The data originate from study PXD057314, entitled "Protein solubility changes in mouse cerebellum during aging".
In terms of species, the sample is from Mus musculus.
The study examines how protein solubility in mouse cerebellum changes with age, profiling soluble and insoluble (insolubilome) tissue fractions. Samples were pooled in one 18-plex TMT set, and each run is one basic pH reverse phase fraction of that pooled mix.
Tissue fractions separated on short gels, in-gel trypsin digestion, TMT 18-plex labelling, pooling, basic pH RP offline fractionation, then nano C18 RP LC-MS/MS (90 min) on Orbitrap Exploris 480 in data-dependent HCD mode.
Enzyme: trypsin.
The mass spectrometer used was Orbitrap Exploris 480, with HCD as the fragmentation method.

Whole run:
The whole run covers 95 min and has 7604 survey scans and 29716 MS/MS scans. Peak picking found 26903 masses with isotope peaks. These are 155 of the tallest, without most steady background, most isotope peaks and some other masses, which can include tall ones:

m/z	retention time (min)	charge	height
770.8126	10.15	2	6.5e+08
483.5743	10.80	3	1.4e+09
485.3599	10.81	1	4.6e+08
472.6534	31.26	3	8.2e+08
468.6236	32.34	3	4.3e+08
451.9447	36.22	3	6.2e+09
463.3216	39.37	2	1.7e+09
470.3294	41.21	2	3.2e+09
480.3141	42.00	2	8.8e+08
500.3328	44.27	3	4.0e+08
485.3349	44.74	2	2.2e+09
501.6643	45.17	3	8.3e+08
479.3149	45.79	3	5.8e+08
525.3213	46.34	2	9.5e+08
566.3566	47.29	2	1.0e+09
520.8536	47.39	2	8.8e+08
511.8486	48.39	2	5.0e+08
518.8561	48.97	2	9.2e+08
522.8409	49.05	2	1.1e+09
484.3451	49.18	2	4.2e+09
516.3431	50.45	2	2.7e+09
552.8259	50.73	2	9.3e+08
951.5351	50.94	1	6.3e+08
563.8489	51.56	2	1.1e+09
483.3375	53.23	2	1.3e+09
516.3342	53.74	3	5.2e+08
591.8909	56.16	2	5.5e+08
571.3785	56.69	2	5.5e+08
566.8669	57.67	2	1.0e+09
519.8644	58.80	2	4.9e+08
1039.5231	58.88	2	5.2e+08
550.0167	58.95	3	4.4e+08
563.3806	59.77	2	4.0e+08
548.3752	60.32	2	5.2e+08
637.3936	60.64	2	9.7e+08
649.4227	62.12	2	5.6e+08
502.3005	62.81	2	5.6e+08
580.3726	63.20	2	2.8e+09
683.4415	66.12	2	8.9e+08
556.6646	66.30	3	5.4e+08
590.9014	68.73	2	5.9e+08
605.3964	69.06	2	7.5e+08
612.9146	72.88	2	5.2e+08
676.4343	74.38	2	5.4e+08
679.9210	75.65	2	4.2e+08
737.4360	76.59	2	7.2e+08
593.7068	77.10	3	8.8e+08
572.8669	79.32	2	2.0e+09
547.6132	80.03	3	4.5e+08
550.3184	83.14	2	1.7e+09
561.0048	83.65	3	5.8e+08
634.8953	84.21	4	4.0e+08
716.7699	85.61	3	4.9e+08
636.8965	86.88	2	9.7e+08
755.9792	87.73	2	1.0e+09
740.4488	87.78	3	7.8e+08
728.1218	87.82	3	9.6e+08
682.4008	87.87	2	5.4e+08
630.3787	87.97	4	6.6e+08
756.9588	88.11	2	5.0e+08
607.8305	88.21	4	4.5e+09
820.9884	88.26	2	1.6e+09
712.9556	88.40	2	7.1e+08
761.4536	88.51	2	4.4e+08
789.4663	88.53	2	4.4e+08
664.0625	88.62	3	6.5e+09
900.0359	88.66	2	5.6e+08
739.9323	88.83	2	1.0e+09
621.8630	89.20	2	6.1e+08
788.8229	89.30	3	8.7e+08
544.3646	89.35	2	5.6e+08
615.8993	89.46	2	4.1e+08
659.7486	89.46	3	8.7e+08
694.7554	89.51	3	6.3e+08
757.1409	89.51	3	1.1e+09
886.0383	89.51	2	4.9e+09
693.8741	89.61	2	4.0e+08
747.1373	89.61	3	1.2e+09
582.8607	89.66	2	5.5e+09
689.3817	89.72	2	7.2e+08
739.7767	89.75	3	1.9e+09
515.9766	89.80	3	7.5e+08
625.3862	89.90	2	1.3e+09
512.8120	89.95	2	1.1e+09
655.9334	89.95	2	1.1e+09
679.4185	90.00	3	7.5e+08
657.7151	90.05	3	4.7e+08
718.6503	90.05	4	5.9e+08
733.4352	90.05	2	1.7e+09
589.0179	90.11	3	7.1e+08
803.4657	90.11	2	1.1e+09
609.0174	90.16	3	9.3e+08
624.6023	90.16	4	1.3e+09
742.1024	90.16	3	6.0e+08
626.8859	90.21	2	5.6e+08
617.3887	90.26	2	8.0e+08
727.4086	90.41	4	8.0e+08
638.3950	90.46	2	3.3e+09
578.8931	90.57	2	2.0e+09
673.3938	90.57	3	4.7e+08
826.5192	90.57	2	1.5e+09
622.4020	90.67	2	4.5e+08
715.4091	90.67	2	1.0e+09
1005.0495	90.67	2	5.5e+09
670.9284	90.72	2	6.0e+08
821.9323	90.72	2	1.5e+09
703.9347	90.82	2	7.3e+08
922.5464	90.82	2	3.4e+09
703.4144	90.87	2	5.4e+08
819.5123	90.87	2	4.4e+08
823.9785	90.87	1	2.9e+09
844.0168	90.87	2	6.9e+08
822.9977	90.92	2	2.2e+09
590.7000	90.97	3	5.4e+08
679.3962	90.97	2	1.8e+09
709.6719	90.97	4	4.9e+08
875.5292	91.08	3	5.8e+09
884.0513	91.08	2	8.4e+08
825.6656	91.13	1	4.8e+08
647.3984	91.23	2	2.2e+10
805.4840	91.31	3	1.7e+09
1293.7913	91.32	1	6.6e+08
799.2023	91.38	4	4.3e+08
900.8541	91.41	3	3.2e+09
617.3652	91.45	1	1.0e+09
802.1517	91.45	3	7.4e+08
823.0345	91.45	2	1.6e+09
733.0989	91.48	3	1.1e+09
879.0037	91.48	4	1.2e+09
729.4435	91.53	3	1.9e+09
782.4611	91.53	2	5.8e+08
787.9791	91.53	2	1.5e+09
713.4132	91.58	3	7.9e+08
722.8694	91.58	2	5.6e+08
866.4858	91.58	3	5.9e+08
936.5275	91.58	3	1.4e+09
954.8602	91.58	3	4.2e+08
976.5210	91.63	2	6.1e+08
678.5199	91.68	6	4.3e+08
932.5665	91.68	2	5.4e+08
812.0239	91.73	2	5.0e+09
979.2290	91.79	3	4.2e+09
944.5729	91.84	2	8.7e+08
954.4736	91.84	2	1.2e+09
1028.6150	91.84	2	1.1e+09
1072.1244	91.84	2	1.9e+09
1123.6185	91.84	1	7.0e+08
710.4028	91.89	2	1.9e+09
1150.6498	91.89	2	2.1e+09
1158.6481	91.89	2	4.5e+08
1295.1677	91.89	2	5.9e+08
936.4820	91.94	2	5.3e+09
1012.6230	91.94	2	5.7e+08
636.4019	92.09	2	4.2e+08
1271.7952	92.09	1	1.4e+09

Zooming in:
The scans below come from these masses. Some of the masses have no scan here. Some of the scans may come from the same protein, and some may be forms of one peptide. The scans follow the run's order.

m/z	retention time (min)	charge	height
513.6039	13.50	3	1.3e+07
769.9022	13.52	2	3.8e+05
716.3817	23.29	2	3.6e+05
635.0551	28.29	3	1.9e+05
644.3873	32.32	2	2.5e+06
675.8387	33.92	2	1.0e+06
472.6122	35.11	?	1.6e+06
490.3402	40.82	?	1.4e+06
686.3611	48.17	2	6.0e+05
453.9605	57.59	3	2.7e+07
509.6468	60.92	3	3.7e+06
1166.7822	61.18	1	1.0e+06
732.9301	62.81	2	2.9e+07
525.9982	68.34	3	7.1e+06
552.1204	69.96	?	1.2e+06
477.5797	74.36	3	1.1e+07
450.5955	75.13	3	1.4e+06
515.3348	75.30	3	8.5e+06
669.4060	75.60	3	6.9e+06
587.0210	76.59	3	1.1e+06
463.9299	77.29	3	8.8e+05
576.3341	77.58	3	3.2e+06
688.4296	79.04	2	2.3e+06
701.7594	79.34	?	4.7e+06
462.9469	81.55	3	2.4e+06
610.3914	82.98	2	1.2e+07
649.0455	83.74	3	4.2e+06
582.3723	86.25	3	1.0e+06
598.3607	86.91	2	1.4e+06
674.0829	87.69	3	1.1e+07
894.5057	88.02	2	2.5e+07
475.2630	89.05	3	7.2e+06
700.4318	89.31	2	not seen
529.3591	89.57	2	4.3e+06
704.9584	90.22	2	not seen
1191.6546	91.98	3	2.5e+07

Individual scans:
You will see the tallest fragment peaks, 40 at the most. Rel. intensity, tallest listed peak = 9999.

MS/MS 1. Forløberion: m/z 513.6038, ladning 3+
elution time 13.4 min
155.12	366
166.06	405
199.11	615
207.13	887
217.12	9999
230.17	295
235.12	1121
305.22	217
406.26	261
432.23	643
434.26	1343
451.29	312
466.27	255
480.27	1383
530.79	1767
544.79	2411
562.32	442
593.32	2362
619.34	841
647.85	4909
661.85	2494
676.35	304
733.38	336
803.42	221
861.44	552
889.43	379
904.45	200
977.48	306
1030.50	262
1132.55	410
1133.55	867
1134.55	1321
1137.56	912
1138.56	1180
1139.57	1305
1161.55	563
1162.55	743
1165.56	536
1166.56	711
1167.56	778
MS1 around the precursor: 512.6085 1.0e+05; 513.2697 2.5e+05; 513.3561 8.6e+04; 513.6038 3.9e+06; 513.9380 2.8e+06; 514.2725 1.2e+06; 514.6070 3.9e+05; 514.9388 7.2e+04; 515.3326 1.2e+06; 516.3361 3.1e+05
What it could be:
- [TMTpro]-EQGPSREPHPT 99%
Identified fragments: 199.11 is y2-H2O, 207.13 is internal-PH-CO, 217.12 is y2, 235.12 is internal-PH, 305.22 is cleaved tag, 406.26 is a1, 434.26 is b1, 480.27 is b6²⁺, 544.79 is b7²⁺, 562.32 is b2, 593.32 is b8²⁺, 619.34 is b3, 661.85 is b9²⁺, 803.42 is b5, 977.48 is y9

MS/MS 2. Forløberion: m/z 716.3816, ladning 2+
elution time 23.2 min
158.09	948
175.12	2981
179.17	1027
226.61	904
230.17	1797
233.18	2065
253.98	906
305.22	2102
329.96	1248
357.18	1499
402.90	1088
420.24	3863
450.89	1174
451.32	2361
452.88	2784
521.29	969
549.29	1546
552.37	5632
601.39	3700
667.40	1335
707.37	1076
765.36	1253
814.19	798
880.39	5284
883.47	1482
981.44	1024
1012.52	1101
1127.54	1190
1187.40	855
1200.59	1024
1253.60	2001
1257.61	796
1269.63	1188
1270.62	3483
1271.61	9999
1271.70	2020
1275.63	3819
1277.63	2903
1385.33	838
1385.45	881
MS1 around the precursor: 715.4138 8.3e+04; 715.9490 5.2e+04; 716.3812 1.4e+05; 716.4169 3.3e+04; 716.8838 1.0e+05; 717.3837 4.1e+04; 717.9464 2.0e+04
What it could be:
- [TMTpro]-DESEDTK[TMTpro] 95%
Identified fragments: 305.22 is cleaved tag, 420.24 is b1, 451.32 is y1, 521.29 is a2, 549.29 is b2, 552.37 is y2, 667.40 is y3, 707.37 is p-H2O²⁺, 765.36 is b4, 880.39 is b5, 883.47 is y5, 981.44 is b6, 1012.52 is y6

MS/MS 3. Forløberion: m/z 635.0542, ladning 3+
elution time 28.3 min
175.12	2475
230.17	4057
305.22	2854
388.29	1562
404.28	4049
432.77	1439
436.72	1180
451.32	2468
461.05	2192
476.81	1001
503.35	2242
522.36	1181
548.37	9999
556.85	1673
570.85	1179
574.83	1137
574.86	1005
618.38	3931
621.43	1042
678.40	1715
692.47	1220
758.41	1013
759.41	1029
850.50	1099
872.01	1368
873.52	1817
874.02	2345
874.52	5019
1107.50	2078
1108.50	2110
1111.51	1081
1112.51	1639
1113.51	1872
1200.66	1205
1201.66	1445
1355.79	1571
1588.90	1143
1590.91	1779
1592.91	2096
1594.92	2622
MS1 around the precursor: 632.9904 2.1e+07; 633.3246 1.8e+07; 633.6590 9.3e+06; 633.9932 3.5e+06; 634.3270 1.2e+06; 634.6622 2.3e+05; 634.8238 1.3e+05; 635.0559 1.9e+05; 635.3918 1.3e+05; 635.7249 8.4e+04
What it could be:
- [TMTpro]-K[TMTpro]SQTSTNPK[TMTpro] 99%
Identified fragments: 305.22 is cleaved tag, 451.32 is y1, 476.81 is b3²⁺, 548.37 is y2, 570.85 is b5²⁺, 678.40 is b7²⁺, 850.50 is y5, 1355.79 is b7

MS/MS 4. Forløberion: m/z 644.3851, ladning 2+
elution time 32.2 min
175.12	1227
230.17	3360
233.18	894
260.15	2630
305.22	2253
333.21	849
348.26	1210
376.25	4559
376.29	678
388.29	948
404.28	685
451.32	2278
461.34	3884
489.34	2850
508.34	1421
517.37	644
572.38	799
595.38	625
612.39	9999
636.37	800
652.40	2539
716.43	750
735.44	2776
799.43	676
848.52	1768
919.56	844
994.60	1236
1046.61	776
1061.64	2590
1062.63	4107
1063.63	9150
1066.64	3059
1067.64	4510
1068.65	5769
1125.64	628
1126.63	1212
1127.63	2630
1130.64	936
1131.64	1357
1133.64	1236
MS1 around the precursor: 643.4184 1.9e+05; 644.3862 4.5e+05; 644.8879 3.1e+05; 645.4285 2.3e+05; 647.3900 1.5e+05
What it could be:
- [TMTpro]-ALM[Oxidation]GSGK[TMTpro] 60%
- [TMTpro]-AIM[Oxidation]GSGK[TMTpro] 40%
These differ only by I and L, which have the same mass.
Identified fragments (first sequence): 305.22 is cleaved tag, 348.26 is a1, 376.25 is b1, 451.32 is y1, 461.34 is a2, 489.34 is b2, 508.34 is y2, 572.38 is b3-CH4SO, 595.38 is y3, 612.39 is p-CH4SO²⁺, 636.37 is b3, 652.40 is y4, 716.43 is b5-CH4SO, 735.44 is y5-CH4SO, 799.43 is y5, 848.52 is y6-CH4SO

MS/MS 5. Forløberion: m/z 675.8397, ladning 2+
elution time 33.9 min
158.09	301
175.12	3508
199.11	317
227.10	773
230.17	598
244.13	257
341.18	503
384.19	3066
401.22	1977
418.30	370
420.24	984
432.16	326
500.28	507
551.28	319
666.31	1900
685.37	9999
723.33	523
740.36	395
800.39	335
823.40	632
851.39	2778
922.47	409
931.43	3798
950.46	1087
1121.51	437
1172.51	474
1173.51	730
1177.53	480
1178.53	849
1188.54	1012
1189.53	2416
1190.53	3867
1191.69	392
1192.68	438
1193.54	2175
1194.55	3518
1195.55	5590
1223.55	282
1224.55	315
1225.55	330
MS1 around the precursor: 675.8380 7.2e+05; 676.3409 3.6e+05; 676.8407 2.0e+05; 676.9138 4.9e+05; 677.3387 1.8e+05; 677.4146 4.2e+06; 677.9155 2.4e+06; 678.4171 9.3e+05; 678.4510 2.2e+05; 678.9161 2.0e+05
What it could be:
- [TMTpro]-DMDGQVPER 99%
Identified fragments: 158.09 is y1-NH3, 175.12 is y1, 199.11 is internal-PE-CO, 227.10 is internal-PE, 384.19 is y3-NH3, 401.22 is y3, 420.24 is b1, 432.16 is internal-MDGQ, 500.28 is y4, 551.28 is b2, 666.31 is b3, 685.37 is y6, 723.33 is b4, 800.39 is y7, 823.40 is a5, 851.39 is b5, 922.47 is a6, 931.43 is y8, 950.46 is b6

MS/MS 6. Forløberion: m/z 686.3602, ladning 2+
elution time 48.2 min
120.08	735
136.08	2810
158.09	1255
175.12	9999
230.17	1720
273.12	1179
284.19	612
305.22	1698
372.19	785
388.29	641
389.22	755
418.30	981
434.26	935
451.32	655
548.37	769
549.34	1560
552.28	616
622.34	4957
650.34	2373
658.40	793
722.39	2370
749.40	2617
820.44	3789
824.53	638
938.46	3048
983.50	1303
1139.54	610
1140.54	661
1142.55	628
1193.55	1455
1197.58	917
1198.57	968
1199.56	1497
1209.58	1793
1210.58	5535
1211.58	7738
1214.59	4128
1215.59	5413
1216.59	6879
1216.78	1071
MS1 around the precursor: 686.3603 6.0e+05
What it could be:
- [TMTpro]-ESEVAYVDR 99%
Identified fragments: 136.08 is imm. Y, 158.09 is y1-NH3, 175.12 is y1, 273.12 is y2-NH3, 305.22 is cleaved tag, 372.19 is y3-NH3, 389.22 is y3, 434.26 is b1, 552.28 is y4, 622.34 is a3, 650.34 is b3, 722.39 is y6, 749.40 is b4, 820.44 is b5, 938.46 is y8, 983.50 is b6

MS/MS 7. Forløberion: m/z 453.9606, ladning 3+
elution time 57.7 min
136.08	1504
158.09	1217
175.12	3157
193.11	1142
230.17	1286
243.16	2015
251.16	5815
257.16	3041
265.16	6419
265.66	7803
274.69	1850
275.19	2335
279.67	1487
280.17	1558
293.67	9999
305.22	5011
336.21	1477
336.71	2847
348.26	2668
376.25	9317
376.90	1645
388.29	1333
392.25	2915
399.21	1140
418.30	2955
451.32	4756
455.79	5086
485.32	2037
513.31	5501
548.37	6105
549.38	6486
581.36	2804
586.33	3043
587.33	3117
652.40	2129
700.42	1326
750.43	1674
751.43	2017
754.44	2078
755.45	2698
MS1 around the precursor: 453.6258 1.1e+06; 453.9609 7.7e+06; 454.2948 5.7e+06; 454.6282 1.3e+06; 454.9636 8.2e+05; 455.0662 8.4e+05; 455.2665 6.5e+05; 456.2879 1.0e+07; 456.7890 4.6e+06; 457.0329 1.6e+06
What it could be:
- [TMTpro]-SHGLLPK[TMTpro] 90%
Identified fragments: 265.16 is b2²⁺, 274.69 is y2²⁺, 293.67 is b3²⁺, 305.22 is cleaved tag, 392.25 is b1, 451.32 is y1, 548.37 is y2, 586.33 is b3

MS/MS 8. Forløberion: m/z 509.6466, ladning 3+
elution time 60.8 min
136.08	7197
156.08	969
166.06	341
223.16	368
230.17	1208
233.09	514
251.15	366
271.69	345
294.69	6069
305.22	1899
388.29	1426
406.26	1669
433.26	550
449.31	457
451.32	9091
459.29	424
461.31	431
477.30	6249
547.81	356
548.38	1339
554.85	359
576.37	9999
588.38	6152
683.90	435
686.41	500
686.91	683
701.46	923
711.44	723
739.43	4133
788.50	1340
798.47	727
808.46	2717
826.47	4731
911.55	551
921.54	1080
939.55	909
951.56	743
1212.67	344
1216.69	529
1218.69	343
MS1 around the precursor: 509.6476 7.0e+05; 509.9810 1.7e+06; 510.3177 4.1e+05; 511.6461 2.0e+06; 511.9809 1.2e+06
What it could be:
- [TMTpro]-TAVYSLHK[TMTpro] 99%
Identified fragments: 136.08 is imm. Y, 223.16 is internal-LH-CO, 251.15 is internal-LH, 294.69 is y2²⁺, 305.22 is cleaved tag, 406.26 is b1, 449.31 is a2, 451.32 is y1, 459.29 is b2-H2O, 477.30 is b2, 548.38 is a3, 576.37 is b3, 588.38 is y2, 701.46 is y3, 711.44 is a4, 739.43 is b4, 788.50 is y4, 798.47 is a5, 808.46 is b5-H2O, 826.47 is b5, 911.55 is a6, 921.54 is b6-H2O, 939.55 is b6, 951.56 is y5

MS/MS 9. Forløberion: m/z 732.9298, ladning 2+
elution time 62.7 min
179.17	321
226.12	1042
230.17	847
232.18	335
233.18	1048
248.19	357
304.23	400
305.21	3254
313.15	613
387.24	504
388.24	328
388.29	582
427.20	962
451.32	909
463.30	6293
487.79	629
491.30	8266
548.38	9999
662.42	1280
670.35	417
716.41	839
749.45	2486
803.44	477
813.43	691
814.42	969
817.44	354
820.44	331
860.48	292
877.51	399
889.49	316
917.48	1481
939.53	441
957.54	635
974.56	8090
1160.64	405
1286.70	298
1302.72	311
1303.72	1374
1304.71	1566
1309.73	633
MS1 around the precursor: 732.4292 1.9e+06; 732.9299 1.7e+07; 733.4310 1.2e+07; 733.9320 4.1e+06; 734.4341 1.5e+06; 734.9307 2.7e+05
What it could be:
- [TMTpro]-WPQSNPK[TMTpro] 99%
Identified fragments: 226.12 is internal-PQ, 305.21 is cleaved tag, 313.15 is internal-PQS, 427.20 is internal-PQSN, 451.32 is y1, 463.30 is a1, 487.79 is y6²⁺, 491.30 is b1, 548.38 is y2, 662.42 is y3, 716.41 is b3, 749.45 is y4, 803.44 is b4, 860.48 is y5-NH3, 877.51 is y5, 889.49 is a5, 917.48 is b5, 957.54 is y6-NH3, 974.56 is y6

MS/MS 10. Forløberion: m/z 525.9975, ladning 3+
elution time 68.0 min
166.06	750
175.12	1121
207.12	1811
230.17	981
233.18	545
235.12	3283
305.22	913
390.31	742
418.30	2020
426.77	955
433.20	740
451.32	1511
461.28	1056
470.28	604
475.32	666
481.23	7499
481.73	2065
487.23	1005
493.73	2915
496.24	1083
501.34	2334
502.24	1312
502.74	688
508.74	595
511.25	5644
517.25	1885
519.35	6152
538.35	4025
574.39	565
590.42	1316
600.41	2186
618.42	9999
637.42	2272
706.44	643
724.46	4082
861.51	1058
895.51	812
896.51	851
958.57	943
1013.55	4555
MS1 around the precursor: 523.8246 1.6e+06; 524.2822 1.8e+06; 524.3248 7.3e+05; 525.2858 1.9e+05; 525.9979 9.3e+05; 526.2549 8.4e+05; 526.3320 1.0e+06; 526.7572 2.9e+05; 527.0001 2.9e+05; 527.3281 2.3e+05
What it could be:
- [TMTpro]-ITVPHSVSK[TMTpro] 99%
Identified fragments: 207.12 is internal-PH-CO, 235.12 is internal-PH, 305.22 is cleaved tag, 390.31 is a1, 418.30 is b1, 426.77 is b5²⁺, 451.32 is y1, 461.28 is b6-H2O²⁺, 470.28 is b6²⁺, 501.34 is b2-H2O, 519.35 is b2, 538.35 is y2, 590.42 is a3, 600.41 is b3-H2O, 618.42 is b3, 637.42 is y3, 706.44 is y4-H2O, 724.46 is y4, 861.51 is y5, 958.57 is y6

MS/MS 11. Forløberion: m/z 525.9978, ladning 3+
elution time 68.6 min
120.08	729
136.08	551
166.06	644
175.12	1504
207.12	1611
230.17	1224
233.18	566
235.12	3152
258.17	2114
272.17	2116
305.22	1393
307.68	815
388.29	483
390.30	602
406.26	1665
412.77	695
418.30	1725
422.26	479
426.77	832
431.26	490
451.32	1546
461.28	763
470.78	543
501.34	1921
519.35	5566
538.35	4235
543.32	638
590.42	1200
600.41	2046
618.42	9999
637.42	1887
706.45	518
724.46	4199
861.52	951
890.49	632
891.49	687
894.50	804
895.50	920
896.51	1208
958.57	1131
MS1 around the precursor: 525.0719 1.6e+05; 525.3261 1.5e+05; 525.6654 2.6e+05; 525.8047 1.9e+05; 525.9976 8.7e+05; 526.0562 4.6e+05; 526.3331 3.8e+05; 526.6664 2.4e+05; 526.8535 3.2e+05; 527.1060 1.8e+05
Same precursor as scan 10. Shared peaks include that scan's b3, b5²⁺, y1, y2, y3, y4, y5 and y6.
What it could be:
- [TMTpro]-ITVPHSVSK[TMTpro] 99%
Identified fragments: 207.12 is internal-PH-CO, 235.12 is internal-PH, 305.22 is cleaved tag, 390.30 is a1, 418.30 is b1, 422.26 is y5-H2O²⁺, 426.77 is b5²⁺, 431.26 is y5²⁺, 451.32 is y1, 461.28 is b6-H2O²⁺, 470.78 is y6-H2O²⁺, 501.34 is b2-H2O, 519.35 is b2, 538.35 is y2, 590.42 is a3, 600.41 is b3-H2O, 618.42 is b3, 637.42 is y3, 706.45 is y4-H2O, 724.46 is y4, 861.52 is y5, 958.57 is y6

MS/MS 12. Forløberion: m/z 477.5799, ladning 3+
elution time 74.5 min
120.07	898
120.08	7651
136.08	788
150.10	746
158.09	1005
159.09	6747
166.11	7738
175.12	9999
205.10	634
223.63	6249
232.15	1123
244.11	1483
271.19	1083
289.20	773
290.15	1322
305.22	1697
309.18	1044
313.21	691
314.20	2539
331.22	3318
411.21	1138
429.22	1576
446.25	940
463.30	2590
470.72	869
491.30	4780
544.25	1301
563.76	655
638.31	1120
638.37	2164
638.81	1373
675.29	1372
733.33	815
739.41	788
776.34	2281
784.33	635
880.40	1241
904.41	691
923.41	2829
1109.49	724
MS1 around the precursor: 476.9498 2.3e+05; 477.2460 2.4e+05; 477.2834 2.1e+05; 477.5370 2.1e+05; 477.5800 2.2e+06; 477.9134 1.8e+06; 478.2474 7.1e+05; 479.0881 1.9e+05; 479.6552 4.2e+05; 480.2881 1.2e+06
What it could be:
- [TMTpro]-WFTMDDRR 99%
Identified fragments: 120.08 is imm. F, 158.09 is y1-NH3, 159.09 is imm. W, 166.11 is y2²⁺, 175.12 is y1, 223.63 is y3²⁺, 305.22 is cleaved tag, 313.21 is y2-H2O, 314.20 is y2-NH3, 331.22 is y2, 429.22 is y3-NH3, 446.25 is y3, 463.30 is a1, 470.72 is y7²⁺, 491.30 is b1, 544.25 is y4-NH3, 638.37 is b2, 675.29 is y5-NH3, 739.41 is b3, 776.34 is y6-NH3, 923.41 is y7-NH3

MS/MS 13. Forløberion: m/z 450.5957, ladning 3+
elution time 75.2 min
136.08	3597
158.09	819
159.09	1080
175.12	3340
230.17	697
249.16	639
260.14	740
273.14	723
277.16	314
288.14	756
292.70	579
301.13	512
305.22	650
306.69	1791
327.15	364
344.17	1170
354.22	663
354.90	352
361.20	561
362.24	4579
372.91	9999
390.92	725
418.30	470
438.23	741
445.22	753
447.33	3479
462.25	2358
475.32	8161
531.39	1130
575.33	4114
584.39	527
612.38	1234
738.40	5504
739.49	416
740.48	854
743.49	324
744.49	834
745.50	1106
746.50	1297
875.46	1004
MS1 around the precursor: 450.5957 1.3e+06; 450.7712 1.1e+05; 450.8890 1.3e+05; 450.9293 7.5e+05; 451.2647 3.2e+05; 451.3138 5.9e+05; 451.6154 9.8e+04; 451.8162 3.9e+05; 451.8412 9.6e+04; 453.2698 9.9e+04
What it could be:
- [TMTpro]-GIHYITWR 99%
Identified fragments: 136.08 is imm. Y, 158.09 is y1-NH3, 159.09 is imm. W, 175.12 is y1, 249.16 is internal-YI-CO, 260.14 is internal-TW-CO, 273.14 is internal-HY-CO, 277.16 is internal-YI, 288.14 is internal-TW, 301.13 is internal-HY, 305.22 is cleaved tag, 306.69 is b3²⁺, 344.17 is y2-NH3, 361.20 is y2, 362.24 is b1, 438.23 is y6²⁺, 445.22 is y3-NH3, 447.33 is a2, 462.25 is y3, 475.32 is b2, 575.33 is y4, 584.39 is a3, 612.38 is b3, 738.40 is y5, 875.46 is y6

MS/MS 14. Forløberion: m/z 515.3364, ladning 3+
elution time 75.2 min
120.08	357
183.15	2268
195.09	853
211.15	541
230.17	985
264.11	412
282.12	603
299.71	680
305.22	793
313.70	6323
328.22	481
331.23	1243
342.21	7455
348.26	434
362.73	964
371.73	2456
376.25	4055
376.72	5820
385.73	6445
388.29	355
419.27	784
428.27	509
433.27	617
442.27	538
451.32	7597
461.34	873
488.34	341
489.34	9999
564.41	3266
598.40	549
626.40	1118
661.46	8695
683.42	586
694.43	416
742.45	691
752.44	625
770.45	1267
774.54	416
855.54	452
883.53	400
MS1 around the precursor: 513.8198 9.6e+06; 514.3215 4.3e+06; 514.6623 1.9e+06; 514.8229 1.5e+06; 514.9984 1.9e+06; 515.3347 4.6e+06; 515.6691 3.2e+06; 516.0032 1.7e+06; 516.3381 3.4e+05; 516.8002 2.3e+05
What it could be:
- [TMTpro]-AIHGSLPIK[TMTpro] 99%
Identified fragments: 183.15 is internal-LP-CO, 195.09 is internal-HG, 211.15 is internal-LP, 264.11 is internal-HGS-H2O, 282.12 is internal-HGS, 305.22 is cleaved tag, 313.70 is b3²⁺, 331.23 is y3²⁺, 342.21 is b4²⁺, 348.26 is a1, 376.25 is b1, 376.72 is b5-H2O²⁺, 385.73 is b5²⁺, 433.27 is b6-H2O²⁺, 442.27 is b6²⁺, 451.32 is y1, 461.34 is a2, 489.34 is b2, 564.41 is y2, 598.40 is a3, 626.40 is b3, 661.46 is y3, 683.42 is b4, 742.45 is a5, 752.44 is b5-H2O, 770.45 is b5, 774.54 is y4, 855.54 is a6, 883.53 is b6

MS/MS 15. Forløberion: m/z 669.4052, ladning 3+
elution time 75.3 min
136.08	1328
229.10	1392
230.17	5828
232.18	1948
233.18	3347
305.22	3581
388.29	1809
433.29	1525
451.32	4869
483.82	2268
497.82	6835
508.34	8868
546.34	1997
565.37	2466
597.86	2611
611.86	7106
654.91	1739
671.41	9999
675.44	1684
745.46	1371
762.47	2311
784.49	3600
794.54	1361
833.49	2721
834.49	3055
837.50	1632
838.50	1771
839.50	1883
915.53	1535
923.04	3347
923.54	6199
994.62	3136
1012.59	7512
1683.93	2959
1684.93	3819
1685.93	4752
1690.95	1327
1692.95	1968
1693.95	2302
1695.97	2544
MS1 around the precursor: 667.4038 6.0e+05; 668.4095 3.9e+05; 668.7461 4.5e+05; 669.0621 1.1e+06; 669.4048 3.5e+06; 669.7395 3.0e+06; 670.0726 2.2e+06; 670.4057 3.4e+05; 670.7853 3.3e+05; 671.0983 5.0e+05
What it could be:
- [TMTpro]-GK[TMTpro]AEPMIYGK[TMTpro] 99%
Identified fragments: 136.08 is imm. Y, 229.10 is internal-PM, 305.22 is cleaved tag, 433.29 is b3²⁺, 451.32 is y1, 497.82 is b4²⁺, 508.34 is y2, 546.34 is b5²⁺, 611.86 is b6²⁺, 671.41 is y3, 784.49 is y4, 794.54 is b2, 915.53 is y5, 994.62 is b4, 1012.59 is y6

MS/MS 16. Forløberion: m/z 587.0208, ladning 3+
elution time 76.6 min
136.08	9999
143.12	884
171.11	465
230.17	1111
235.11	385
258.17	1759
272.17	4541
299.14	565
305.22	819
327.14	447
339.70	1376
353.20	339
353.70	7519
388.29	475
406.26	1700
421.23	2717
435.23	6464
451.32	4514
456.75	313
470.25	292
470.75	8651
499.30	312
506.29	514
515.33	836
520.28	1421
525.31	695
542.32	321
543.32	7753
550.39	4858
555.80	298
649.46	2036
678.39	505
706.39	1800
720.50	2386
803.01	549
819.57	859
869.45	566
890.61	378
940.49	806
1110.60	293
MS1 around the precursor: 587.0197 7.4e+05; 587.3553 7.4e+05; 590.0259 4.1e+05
What it could be:
- [TMTpro]-THYYAVAVVK[TMTpro] 99%
Identified fragments: 136.08 is imm. Y, 143.12 is internal-AV-CO, 171.11 is internal-AV, 235.11 is internal-YA, 272.17 is b2²⁺, 299.14 is internal-YY-CO, 305.22 is cleaved tag, 327.14 is internal-YY, 353.70 is b3²⁺, 406.26 is b1, 435.23 is b4²⁺, 451.32 is y1, 470.75 is b5²⁺, 515.33 is a2, 520.28 is b6²⁺, 525.31 is b2-H2O, 543.32 is b2, 550.39 is y2, 555.80 is b7²⁺, 649.46 is y3, 678.39 is a3, 706.39 is b3, 720.50 is y4, 819.57 is y5, 869.45 is b4, 890.61 is y6, 940.49 is b5, 1110.60 is b7

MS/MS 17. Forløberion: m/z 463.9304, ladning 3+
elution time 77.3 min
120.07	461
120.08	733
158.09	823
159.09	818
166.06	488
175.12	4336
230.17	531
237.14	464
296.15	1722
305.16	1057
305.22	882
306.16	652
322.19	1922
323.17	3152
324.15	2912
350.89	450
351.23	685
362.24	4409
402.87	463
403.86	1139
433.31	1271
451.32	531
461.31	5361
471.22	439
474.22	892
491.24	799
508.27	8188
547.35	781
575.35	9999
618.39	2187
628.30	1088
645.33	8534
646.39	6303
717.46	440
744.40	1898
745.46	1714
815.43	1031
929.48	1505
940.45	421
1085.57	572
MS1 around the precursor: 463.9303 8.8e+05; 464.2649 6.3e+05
What it could be:
- [TMTpro]-GVNAVHWFR 99%
Identified fragments: 120.08 is imm. F, 158.09 is y1-NH3, 159.09 is imm. W, 175.12 is y1, 237.14 is internal-VH, 296.15 is internal-HW-CO, 305.16 is y2-NH3, 305.22 is cleaved tag, 322.19 is y2, 323.17 is y4²⁺, 324.15 is internal-HW, 362.24 is b1, 433.31 is a2, 461.31 is b2, 471.22 is internal-HWF, 491.24 is y3-NH3, 508.27 is y3, 547.35 is a3, 575.35 is b3, 618.39 is a4, 628.30 is y4-NH3, 645.33 is y4, 646.39 is b4, 717.46 is a5, 744.40 is y5, 745.46 is b5, 815.43 is y6, 929.48 is y7

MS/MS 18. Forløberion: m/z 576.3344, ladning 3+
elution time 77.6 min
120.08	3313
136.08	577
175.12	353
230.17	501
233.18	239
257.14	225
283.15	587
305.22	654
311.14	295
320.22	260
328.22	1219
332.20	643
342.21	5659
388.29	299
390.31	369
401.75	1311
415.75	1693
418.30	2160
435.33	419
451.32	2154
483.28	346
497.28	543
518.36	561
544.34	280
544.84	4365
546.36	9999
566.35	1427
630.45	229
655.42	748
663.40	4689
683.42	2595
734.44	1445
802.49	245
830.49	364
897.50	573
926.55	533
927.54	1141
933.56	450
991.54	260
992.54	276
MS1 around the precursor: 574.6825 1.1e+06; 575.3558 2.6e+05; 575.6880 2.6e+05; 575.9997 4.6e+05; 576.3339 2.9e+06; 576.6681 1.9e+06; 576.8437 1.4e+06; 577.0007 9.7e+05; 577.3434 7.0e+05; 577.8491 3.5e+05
What it could be:
- [TMTpro]-LQHFYAPDK[TMTpro] 99%
Identified fragments: 120.08 is imm. F, 136.08 is imm. Y, 283.15 is internal-FY-CO, 305.22 is cleaved tag, 311.14 is internal-FY, 332.20 is y3²⁺, 342.21 is b3²⁺, 390.31 is a1, 415.75 is b4²⁺, 418.30 is b1, 451.32 is y1, 497.28 is b5²⁺, 518.36 is a2, 546.36 is b2, 566.35 is y2, 655.42 is a3, 663.40 is y3, 683.42 is b3, 734.44 is y4, 802.49 is a4, 830.49 is b4, 897.50 is y5

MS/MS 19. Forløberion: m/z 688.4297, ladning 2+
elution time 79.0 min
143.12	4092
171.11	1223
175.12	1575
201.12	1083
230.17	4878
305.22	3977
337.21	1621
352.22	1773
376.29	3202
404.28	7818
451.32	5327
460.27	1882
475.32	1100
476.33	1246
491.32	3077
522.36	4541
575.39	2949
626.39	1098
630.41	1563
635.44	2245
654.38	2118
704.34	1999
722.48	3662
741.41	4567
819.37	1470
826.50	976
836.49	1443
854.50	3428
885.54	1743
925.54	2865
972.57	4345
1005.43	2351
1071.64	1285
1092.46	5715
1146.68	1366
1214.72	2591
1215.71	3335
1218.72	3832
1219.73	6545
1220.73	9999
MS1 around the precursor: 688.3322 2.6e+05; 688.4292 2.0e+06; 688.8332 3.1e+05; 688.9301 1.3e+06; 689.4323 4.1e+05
What it could be:
- [TMTpro]-VSYSLAK[TMTpro] 99%
Identified fragments: 201.12 is internal-SL, 305.22 is cleaved tag, 376.29 is a1, 404.28 is b1, 451.32 is y1, 491.32 is b2, 522.36 is y2, 626.39 is a3, 635.44 is y3, 654.38 is b3, 722.48 is y4, 741.41 is b4, 826.50 is a5, 836.49 is b5-H2O, 854.50 is b5, 885.54 is y5, 925.54 is b6, 972.57 is y6

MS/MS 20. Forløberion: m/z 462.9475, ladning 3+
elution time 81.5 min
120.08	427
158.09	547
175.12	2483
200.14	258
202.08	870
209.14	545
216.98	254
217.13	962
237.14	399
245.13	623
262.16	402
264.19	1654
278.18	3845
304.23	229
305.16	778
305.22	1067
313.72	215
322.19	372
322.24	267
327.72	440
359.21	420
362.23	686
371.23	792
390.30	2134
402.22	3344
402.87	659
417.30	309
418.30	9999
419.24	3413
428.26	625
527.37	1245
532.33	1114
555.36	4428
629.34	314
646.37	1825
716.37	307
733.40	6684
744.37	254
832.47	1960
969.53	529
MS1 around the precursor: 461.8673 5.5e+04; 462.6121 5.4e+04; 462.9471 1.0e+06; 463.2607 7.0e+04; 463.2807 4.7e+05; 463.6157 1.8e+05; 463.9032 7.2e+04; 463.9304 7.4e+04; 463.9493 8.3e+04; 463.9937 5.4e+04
What it could be:
- [TMTpro]-LHVSNIPFR 99%
Identified fragments: 120.08 is imm. F, 158.09 is y1-NH3, 175.12 is y1, 202.08 is internal-SN, 209.14 is internal-HV-CO, 217.13 is internal-PF-CO, 237.14 is internal-HV, 245.13 is internal-PF, 278.18 is b2²⁺, 305.16 is y2-NH3, 305.22 is cleaved tag, 322.19 is y2, 327.72 is b3²⁺, 362.23 is b4-H2O²⁺, 371.23 is b4²⁺, 390.30 is a1, 402.22 is y3-NH3, 418.30 is b1, 419.24 is y3, 428.26 is b5²⁺, 527.37 is a2, 532.33 is y4, 555.36 is b2, 629.34 is y5-NH3, 646.37 is y5, 716.37 is y6-NH3, 733.40 is y6, 832.47 is y7, 969.53 is y8

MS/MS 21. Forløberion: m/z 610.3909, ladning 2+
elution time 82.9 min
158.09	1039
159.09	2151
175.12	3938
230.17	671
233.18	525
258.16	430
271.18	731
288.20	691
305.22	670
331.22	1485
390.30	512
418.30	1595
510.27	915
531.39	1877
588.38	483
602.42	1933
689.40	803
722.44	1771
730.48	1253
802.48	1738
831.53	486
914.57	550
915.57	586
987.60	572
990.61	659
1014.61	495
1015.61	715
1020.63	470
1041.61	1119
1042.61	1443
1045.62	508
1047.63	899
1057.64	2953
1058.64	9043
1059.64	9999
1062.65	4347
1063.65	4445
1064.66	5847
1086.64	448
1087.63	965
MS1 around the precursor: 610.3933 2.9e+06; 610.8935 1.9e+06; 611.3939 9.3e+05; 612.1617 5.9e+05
What it could be:
- [TMTpro]-LLAQTTLR 99%
Identified fragments: 158.09 is y1-NH3, 175.12 is y1, 271.18 is y2-NH3, 288.20 is y2, 305.22 is cleaved tag, 390.30 is a1, 418.30 is b1, 531.39 is b2, 602.42 is b3, 689.40 is y6, 730.48 is b4, 802.48 is y7, 831.53 is b5, 914.57 is b6-H2O, 915.57 is b6-H2O 13C

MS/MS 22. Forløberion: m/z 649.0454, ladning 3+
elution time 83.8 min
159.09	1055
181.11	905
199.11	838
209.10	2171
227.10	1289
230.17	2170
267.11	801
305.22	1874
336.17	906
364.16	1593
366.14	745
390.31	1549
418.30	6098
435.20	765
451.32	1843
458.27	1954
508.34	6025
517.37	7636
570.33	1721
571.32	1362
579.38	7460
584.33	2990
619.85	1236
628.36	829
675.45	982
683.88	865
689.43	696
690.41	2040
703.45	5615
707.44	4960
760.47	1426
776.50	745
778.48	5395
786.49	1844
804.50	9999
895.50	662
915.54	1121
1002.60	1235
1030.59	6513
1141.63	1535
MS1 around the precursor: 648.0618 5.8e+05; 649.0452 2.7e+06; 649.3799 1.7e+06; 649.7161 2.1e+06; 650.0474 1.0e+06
What it could be:
- [TMTpro]-LVWTPEHAQAGK[TMTpro] 99%
Identified fragments: 159.09 is imm. W, 181.11 is internal-HA-CO, 199.11 is internal-TP, 209.10 is internal-HA, 227.10 is internal-PE, 267.11 is internal-EH, 305.22 is cleaved tag, 364.16 is internal-PEH, 390.31 is a1, 418.30 is b1, 435.20 is internal-PEHA, 451.32 is y1, 458.27 is y6²⁺, 508.34 is y2, 517.37 is b2, 571.32 is y8²⁺, 579.38 is y3, 584.33 is b7²⁺, 619.85 is b8²⁺, 675.45 is a3, 683.88 is b9²⁺, 689.43 is y4-H2O, 690.41 is y4-NH3, 703.45 is b3, 707.44 is y4, 776.50 is a4, 778.48 is y5, 786.49 is b4-H2O, 804.50 is b4, 915.54 is y6, 1002.60 is a6, 1030.59 is b6, 1141.63 is y8

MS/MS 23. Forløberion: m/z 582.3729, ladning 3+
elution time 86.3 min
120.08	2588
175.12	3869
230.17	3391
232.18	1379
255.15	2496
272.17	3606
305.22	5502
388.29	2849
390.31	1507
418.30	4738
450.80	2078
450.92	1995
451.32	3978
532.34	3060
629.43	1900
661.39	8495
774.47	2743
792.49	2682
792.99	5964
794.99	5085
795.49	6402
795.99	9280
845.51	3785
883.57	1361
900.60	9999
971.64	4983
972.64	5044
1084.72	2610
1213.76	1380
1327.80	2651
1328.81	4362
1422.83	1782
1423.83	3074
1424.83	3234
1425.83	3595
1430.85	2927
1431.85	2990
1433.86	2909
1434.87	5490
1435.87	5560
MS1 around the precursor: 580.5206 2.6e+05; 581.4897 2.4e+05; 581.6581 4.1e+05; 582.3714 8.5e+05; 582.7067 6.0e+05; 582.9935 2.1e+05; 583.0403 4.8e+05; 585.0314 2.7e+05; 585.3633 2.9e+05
What it could be:
- [TMTpro]-LNELAPVK[TMTpro]PR 99%
Identified fragments: 175.12 is y1, 255.15 is y2-NH3, 272.17 is y2, 305.22 is cleaved tag, 390.31 is a1, 418.30 is b1, 450.80 is y5²⁺, 532.34 is b2, 629.43 is internal-PVK[TMTpro], 661.39 is b3, 774.47 is b4, 845.51 is b5, 883.57 is y5-NH3, 900.60 is y5, 971.64 is y6, 972.64 is y6 13C, 1084.72 is y7, 1213.76 is y8, 1327.80 is y9

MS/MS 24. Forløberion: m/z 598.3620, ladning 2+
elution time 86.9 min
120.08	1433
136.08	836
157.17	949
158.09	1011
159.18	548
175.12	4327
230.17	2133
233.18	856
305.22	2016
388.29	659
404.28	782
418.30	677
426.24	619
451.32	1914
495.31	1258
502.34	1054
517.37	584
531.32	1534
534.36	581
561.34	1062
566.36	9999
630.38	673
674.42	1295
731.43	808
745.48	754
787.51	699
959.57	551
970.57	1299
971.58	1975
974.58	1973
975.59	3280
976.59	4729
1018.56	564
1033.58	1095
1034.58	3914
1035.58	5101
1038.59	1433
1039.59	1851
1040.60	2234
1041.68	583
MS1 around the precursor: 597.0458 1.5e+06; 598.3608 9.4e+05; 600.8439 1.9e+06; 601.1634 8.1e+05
What it could be:
- [TMTpro]-ANALLFSR 90%
Identified fragments: 120.08 is imm. F, 158.09 is y1-NH3, 175.12 is y1, 305.22 is cleaved tag, 561.34 is b3, 674.42 is b4, 787.51 is b5

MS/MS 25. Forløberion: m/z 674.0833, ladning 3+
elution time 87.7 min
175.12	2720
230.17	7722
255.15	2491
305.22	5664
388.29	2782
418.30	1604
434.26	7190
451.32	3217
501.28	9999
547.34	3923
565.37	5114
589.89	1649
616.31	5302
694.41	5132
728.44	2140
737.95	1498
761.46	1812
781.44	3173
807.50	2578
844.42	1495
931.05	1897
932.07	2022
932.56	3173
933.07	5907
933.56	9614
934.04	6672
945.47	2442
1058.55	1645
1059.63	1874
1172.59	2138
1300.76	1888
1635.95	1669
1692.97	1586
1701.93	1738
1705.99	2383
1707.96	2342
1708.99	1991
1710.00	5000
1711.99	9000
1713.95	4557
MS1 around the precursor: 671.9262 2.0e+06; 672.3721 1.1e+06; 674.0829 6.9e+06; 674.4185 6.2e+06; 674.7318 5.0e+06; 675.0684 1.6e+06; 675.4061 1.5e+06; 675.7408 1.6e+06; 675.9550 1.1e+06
What it could be:
- [TMTpro]-EIFIK[TMTpro]TDNK[TMTpro] 99%
Identified fragments: 305.22 is cleaved tag, 434.26 is b1, 451.32 is y1, 547.34 is b2, 565.37 is y2, 694.41 is b3, 728.44 is b7²⁺, 781.44 is y4, 807.50 is b4

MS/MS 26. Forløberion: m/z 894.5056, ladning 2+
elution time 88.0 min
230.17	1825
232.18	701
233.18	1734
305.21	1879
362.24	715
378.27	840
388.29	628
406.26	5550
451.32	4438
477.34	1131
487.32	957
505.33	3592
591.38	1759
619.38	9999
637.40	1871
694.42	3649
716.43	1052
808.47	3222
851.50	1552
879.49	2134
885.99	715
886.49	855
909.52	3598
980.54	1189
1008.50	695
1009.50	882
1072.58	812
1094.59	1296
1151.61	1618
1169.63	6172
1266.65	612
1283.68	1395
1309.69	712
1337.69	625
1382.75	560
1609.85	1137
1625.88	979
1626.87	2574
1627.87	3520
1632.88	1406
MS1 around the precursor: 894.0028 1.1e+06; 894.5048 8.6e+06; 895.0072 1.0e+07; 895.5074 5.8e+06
What it could be:
- [TMTpro]-TVNPYTNGWK[TMTpro] 99%
Identified fragments: 305.21 is cleaved tag, 378.27 is a1, 406.26 is b1, 451.32 is y1, 477.34 is a2, 487.32 is b2-H2O, 505.33 is b2, 591.38 is a3, 619.38 is b3, 637.40 is y2, 694.42 is y3, 716.43 is b4, 808.47 is y4, 851.50 is a5, 879.49 is b5, 885.99 is p-NH3²⁺, 886.49 is p-NH3²⁺ 13C, 909.52 is y5, 980.54 is b6, 1072.58 is y6, 1094.59 is b7, 1151.61 is b8, 1169.63 is y7, 1266.65 is y8-NH3, 1283.68 is y8, 1309.69 is a9, 1337.69 is b9, 1382.75 is y9

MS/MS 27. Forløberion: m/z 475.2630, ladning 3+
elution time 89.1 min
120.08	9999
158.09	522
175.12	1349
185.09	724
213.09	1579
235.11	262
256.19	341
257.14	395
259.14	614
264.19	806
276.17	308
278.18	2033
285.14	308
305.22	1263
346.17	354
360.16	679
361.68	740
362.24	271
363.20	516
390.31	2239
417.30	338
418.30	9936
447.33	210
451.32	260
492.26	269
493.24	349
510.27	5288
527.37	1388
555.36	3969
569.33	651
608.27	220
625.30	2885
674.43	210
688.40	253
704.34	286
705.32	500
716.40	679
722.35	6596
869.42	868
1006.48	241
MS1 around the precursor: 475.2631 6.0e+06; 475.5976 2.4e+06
What it could be:
- [TMTpro]-IHFPDFSTR 99%
Identified fragments: 120.08 is imm. F, 158.09 is y1-NH3, 175.12 is y1, 185.09 is internal-PD-CO, 213.09 is internal-PD, 235.11 is internal-FS, 257.14 is internal-HF-CO, 259.14 is y2-NH3, 276.17 is y2, 278.18 is b2²⁺, 285.14 is internal-HF, 305.22 is cleaved tag, 346.17 is y3-NH3, 360.16 is internal-FPD, 361.68 is y6²⁺, 363.20 is y3, 390.31 is a1, 418.30 is b1, 492.26 is y4-H2O, 493.24 is y4-NH3, 510.27 is y4, 527.37 is a2, 555.36 is b2, 608.27 is y5-NH3, 625.30 is y5, 674.43 is a3, 704.34 is y6-H2O, 705.32 is y6-NH3, 722.35 is y6, 869.42 is y7, 1006.48 is y8

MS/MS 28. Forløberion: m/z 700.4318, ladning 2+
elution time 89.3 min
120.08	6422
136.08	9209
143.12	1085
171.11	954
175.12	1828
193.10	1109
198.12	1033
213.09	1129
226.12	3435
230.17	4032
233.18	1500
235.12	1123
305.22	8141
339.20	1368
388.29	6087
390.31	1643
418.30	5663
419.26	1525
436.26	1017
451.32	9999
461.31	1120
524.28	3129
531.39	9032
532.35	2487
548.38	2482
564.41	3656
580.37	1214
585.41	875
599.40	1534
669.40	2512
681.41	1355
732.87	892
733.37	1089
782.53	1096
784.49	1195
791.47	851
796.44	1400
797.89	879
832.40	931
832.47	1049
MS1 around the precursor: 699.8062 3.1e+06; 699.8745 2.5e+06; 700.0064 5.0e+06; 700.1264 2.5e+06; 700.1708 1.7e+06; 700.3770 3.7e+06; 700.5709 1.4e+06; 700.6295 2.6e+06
What it could be:
- [TMTpro]-MLLEASK[TMTpro] 30%
- [TMTpro]-MILEASK[TMTpro] 30%
- [TMTpro]-ILSMAEK[TMTpro] 5%
Identified fragments (first sequence): 305.22 is cleaved tag, 436.26 is b1, 451.32 is y1, 791.47 is b4

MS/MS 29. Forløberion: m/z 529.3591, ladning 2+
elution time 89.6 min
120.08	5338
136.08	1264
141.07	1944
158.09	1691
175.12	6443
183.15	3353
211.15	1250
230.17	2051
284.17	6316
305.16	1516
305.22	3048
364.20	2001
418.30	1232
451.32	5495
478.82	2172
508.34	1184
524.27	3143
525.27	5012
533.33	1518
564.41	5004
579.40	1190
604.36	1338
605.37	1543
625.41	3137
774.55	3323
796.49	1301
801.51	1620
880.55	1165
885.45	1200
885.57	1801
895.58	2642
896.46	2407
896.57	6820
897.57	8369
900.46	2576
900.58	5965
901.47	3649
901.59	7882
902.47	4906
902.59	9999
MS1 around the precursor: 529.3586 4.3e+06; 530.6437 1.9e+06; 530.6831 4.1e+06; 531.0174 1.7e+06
What it could be: not identified

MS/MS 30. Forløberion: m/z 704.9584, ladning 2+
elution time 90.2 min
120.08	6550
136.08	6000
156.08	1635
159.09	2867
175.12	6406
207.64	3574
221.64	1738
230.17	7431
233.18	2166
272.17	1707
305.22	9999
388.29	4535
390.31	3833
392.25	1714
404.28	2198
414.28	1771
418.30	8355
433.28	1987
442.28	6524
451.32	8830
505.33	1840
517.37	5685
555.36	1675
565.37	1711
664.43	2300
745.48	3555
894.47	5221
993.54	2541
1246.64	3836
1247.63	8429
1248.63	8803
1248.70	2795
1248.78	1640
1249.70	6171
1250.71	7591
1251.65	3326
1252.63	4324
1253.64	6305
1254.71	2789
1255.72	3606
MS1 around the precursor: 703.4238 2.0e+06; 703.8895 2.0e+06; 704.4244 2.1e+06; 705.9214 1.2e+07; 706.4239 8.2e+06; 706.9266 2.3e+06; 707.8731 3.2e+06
What it could be:
- [TMTpro]-IVLDVNK[TMTpro] 95%
Identified fragments: 305.22 is cleaved tag, 390.31 is a1, 418.30 is b1, 451.32 is y1, 517.37 is b2, 565.37 is y2, 664.43 is y3, 745.48 is b4

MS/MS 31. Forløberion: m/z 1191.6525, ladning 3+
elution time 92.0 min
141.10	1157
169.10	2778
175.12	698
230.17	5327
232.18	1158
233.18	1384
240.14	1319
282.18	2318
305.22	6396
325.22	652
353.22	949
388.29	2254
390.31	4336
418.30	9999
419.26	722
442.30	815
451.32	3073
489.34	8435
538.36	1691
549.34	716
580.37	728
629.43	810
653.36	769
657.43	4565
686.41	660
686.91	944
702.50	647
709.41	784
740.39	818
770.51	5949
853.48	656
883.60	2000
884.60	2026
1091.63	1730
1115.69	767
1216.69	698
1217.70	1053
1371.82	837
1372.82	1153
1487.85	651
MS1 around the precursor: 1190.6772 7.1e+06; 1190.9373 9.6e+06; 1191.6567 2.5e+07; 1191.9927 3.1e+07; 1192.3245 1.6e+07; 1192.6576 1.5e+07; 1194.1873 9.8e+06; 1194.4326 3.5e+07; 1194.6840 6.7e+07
What it could be:
- [TMTpro]-NAYSIFFDEK[TMTpro]FSVPLDPTALEEK[TMTpro] 90%
Identified fragments: 305.22 is cleaved tag, 419.26 is b1, 451.32 is y1, 580.37 is y2, 653.36 is b3, 709.41 is y3, 740.39 is b4, 853.48 is b5, 1091.63 is y7

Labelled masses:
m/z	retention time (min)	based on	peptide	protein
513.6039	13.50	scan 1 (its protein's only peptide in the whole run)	[TMTpro]-EQGPSREPHPT	Pcif1 (rests on one peptide)
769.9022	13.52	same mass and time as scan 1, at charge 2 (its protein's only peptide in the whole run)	[TMTpro]-EQGPSREPHPT	Pcif1 (rests on one peptide)
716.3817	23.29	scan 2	[TMTpro]-DESEDTK[TMTpro]	Nefl
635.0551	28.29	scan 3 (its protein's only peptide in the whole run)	[TMTpro]-K[TMTpro]SQTSTNPK[TMTpro]	Rprd2 (rests on one peptide)
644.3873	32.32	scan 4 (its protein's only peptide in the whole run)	[TMTpro]-ALM[Oxidation]GSGK[TMTpro] (I or L uncertain)	Rap1 GTPase-GDP dissociation stimulator 1 (Q8BKH0) (rests on one peptide)
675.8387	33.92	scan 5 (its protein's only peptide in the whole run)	[TMTpro]-DMDGQVPER	Pwwp3a (rests on one peptide)
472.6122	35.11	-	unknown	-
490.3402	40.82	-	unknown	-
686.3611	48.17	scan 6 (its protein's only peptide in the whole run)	[TMTpro]-ESEVAYVDR	Setdb1 (rests on one peptide)
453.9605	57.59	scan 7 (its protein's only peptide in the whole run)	[TMTpro]-SHGLLPK[TMTpro]	Prex1 (rests on one peptide)
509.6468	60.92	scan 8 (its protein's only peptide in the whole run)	[TMTpro]-TAVYSLHK[TMTpro]	Mettl5 (rests on one peptide)
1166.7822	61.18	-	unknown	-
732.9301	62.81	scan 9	[TMTpro]-WPQSNPK[TMTpro]	Acin1
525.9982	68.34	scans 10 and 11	[TMTpro]-ITVPHSVSK[TMTpro]	Edc3
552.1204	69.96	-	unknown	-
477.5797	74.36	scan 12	[TMTpro]-WFTMDDRR	Adap1
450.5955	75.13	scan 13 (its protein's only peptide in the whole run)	[TMTpro]-GIHYITWR	Eogt (rests on one peptide)
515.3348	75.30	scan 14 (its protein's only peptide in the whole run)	[TMTpro]-AIHGSLPIK[TMTpro]	Prpf39 (rests on one peptide)
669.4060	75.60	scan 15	[TMTpro]-GK[TMTpro]AEPMIYGK[TMTpro]	Gprin1
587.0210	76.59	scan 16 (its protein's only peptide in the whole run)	[TMTpro]-THYYAVAVVK[TMTpro]	Ltf (rests on one peptide)
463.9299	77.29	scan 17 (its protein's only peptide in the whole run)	[TMTpro]-GVNAVHWFR	Cry1 (rests on one peptide)
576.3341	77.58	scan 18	[TMTpro]-LQHFYAPDK[TMTpro]	Arhgef10
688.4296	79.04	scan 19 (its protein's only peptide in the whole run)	[TMTpro]-VSYSLAK[TMTpro]	Glg1 (rests on one peptide)
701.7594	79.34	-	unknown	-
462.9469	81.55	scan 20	[TMTpro]-LHVSNIPFR	Rbfox1 (or a close relative)
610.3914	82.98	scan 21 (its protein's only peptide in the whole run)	[TMTpro]-LLAQTTLR	Stom (or a close relative) (rests on one peptide)
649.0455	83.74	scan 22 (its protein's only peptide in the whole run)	[TMTpro]-LVWTPEHAQAGK[TMTpro]	Trappc14 (rests on one peptide)
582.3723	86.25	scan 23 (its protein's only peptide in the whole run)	[TMTpro]-LNELAPVK[TMTpro]PR	Slc5a7 (rests on one peptide)
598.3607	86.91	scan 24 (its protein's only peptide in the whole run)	[TMTpro]-ANALLFSR	Plekhg3 (rests on one peptide)
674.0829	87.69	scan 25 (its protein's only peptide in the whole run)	[TMTpro]-EIFIK[TMTpro]TDNK[TMTpro]	Ampd2 (rests on one peptide)
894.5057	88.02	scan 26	[TMTpro]-TVNPYTNGWK[TMTpro]	Rbfox1
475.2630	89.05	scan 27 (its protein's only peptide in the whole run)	[TMTpro]-IHFPDFSTR	Eed (rests on one peptide)
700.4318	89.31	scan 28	[TMTpro]-MLLEASK[TMTpro] (only a guess)	Serac1 (or a close relative), if the peptide is right
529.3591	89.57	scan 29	unknown	-
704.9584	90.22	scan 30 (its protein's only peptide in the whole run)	[TMTpro]-IVLDVNK[TMTpro]	Ksr2 (rests on one peptide)
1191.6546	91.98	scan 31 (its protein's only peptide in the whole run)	[TMTpro]-NAYSIFFDEK[TMTpro]FSVPLDPTALEEK[TMTpro]	Syt12 (rests on one peptide)

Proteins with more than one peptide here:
- Scans 20 and 26: 2 peptides of RNA binding protein fox-1 homolog 1 (Rbfox1, Q9JJ43). These scans cover residues 118-126 and 200-209 of its 396 residues. 1 of the peptides could also come from a close relative.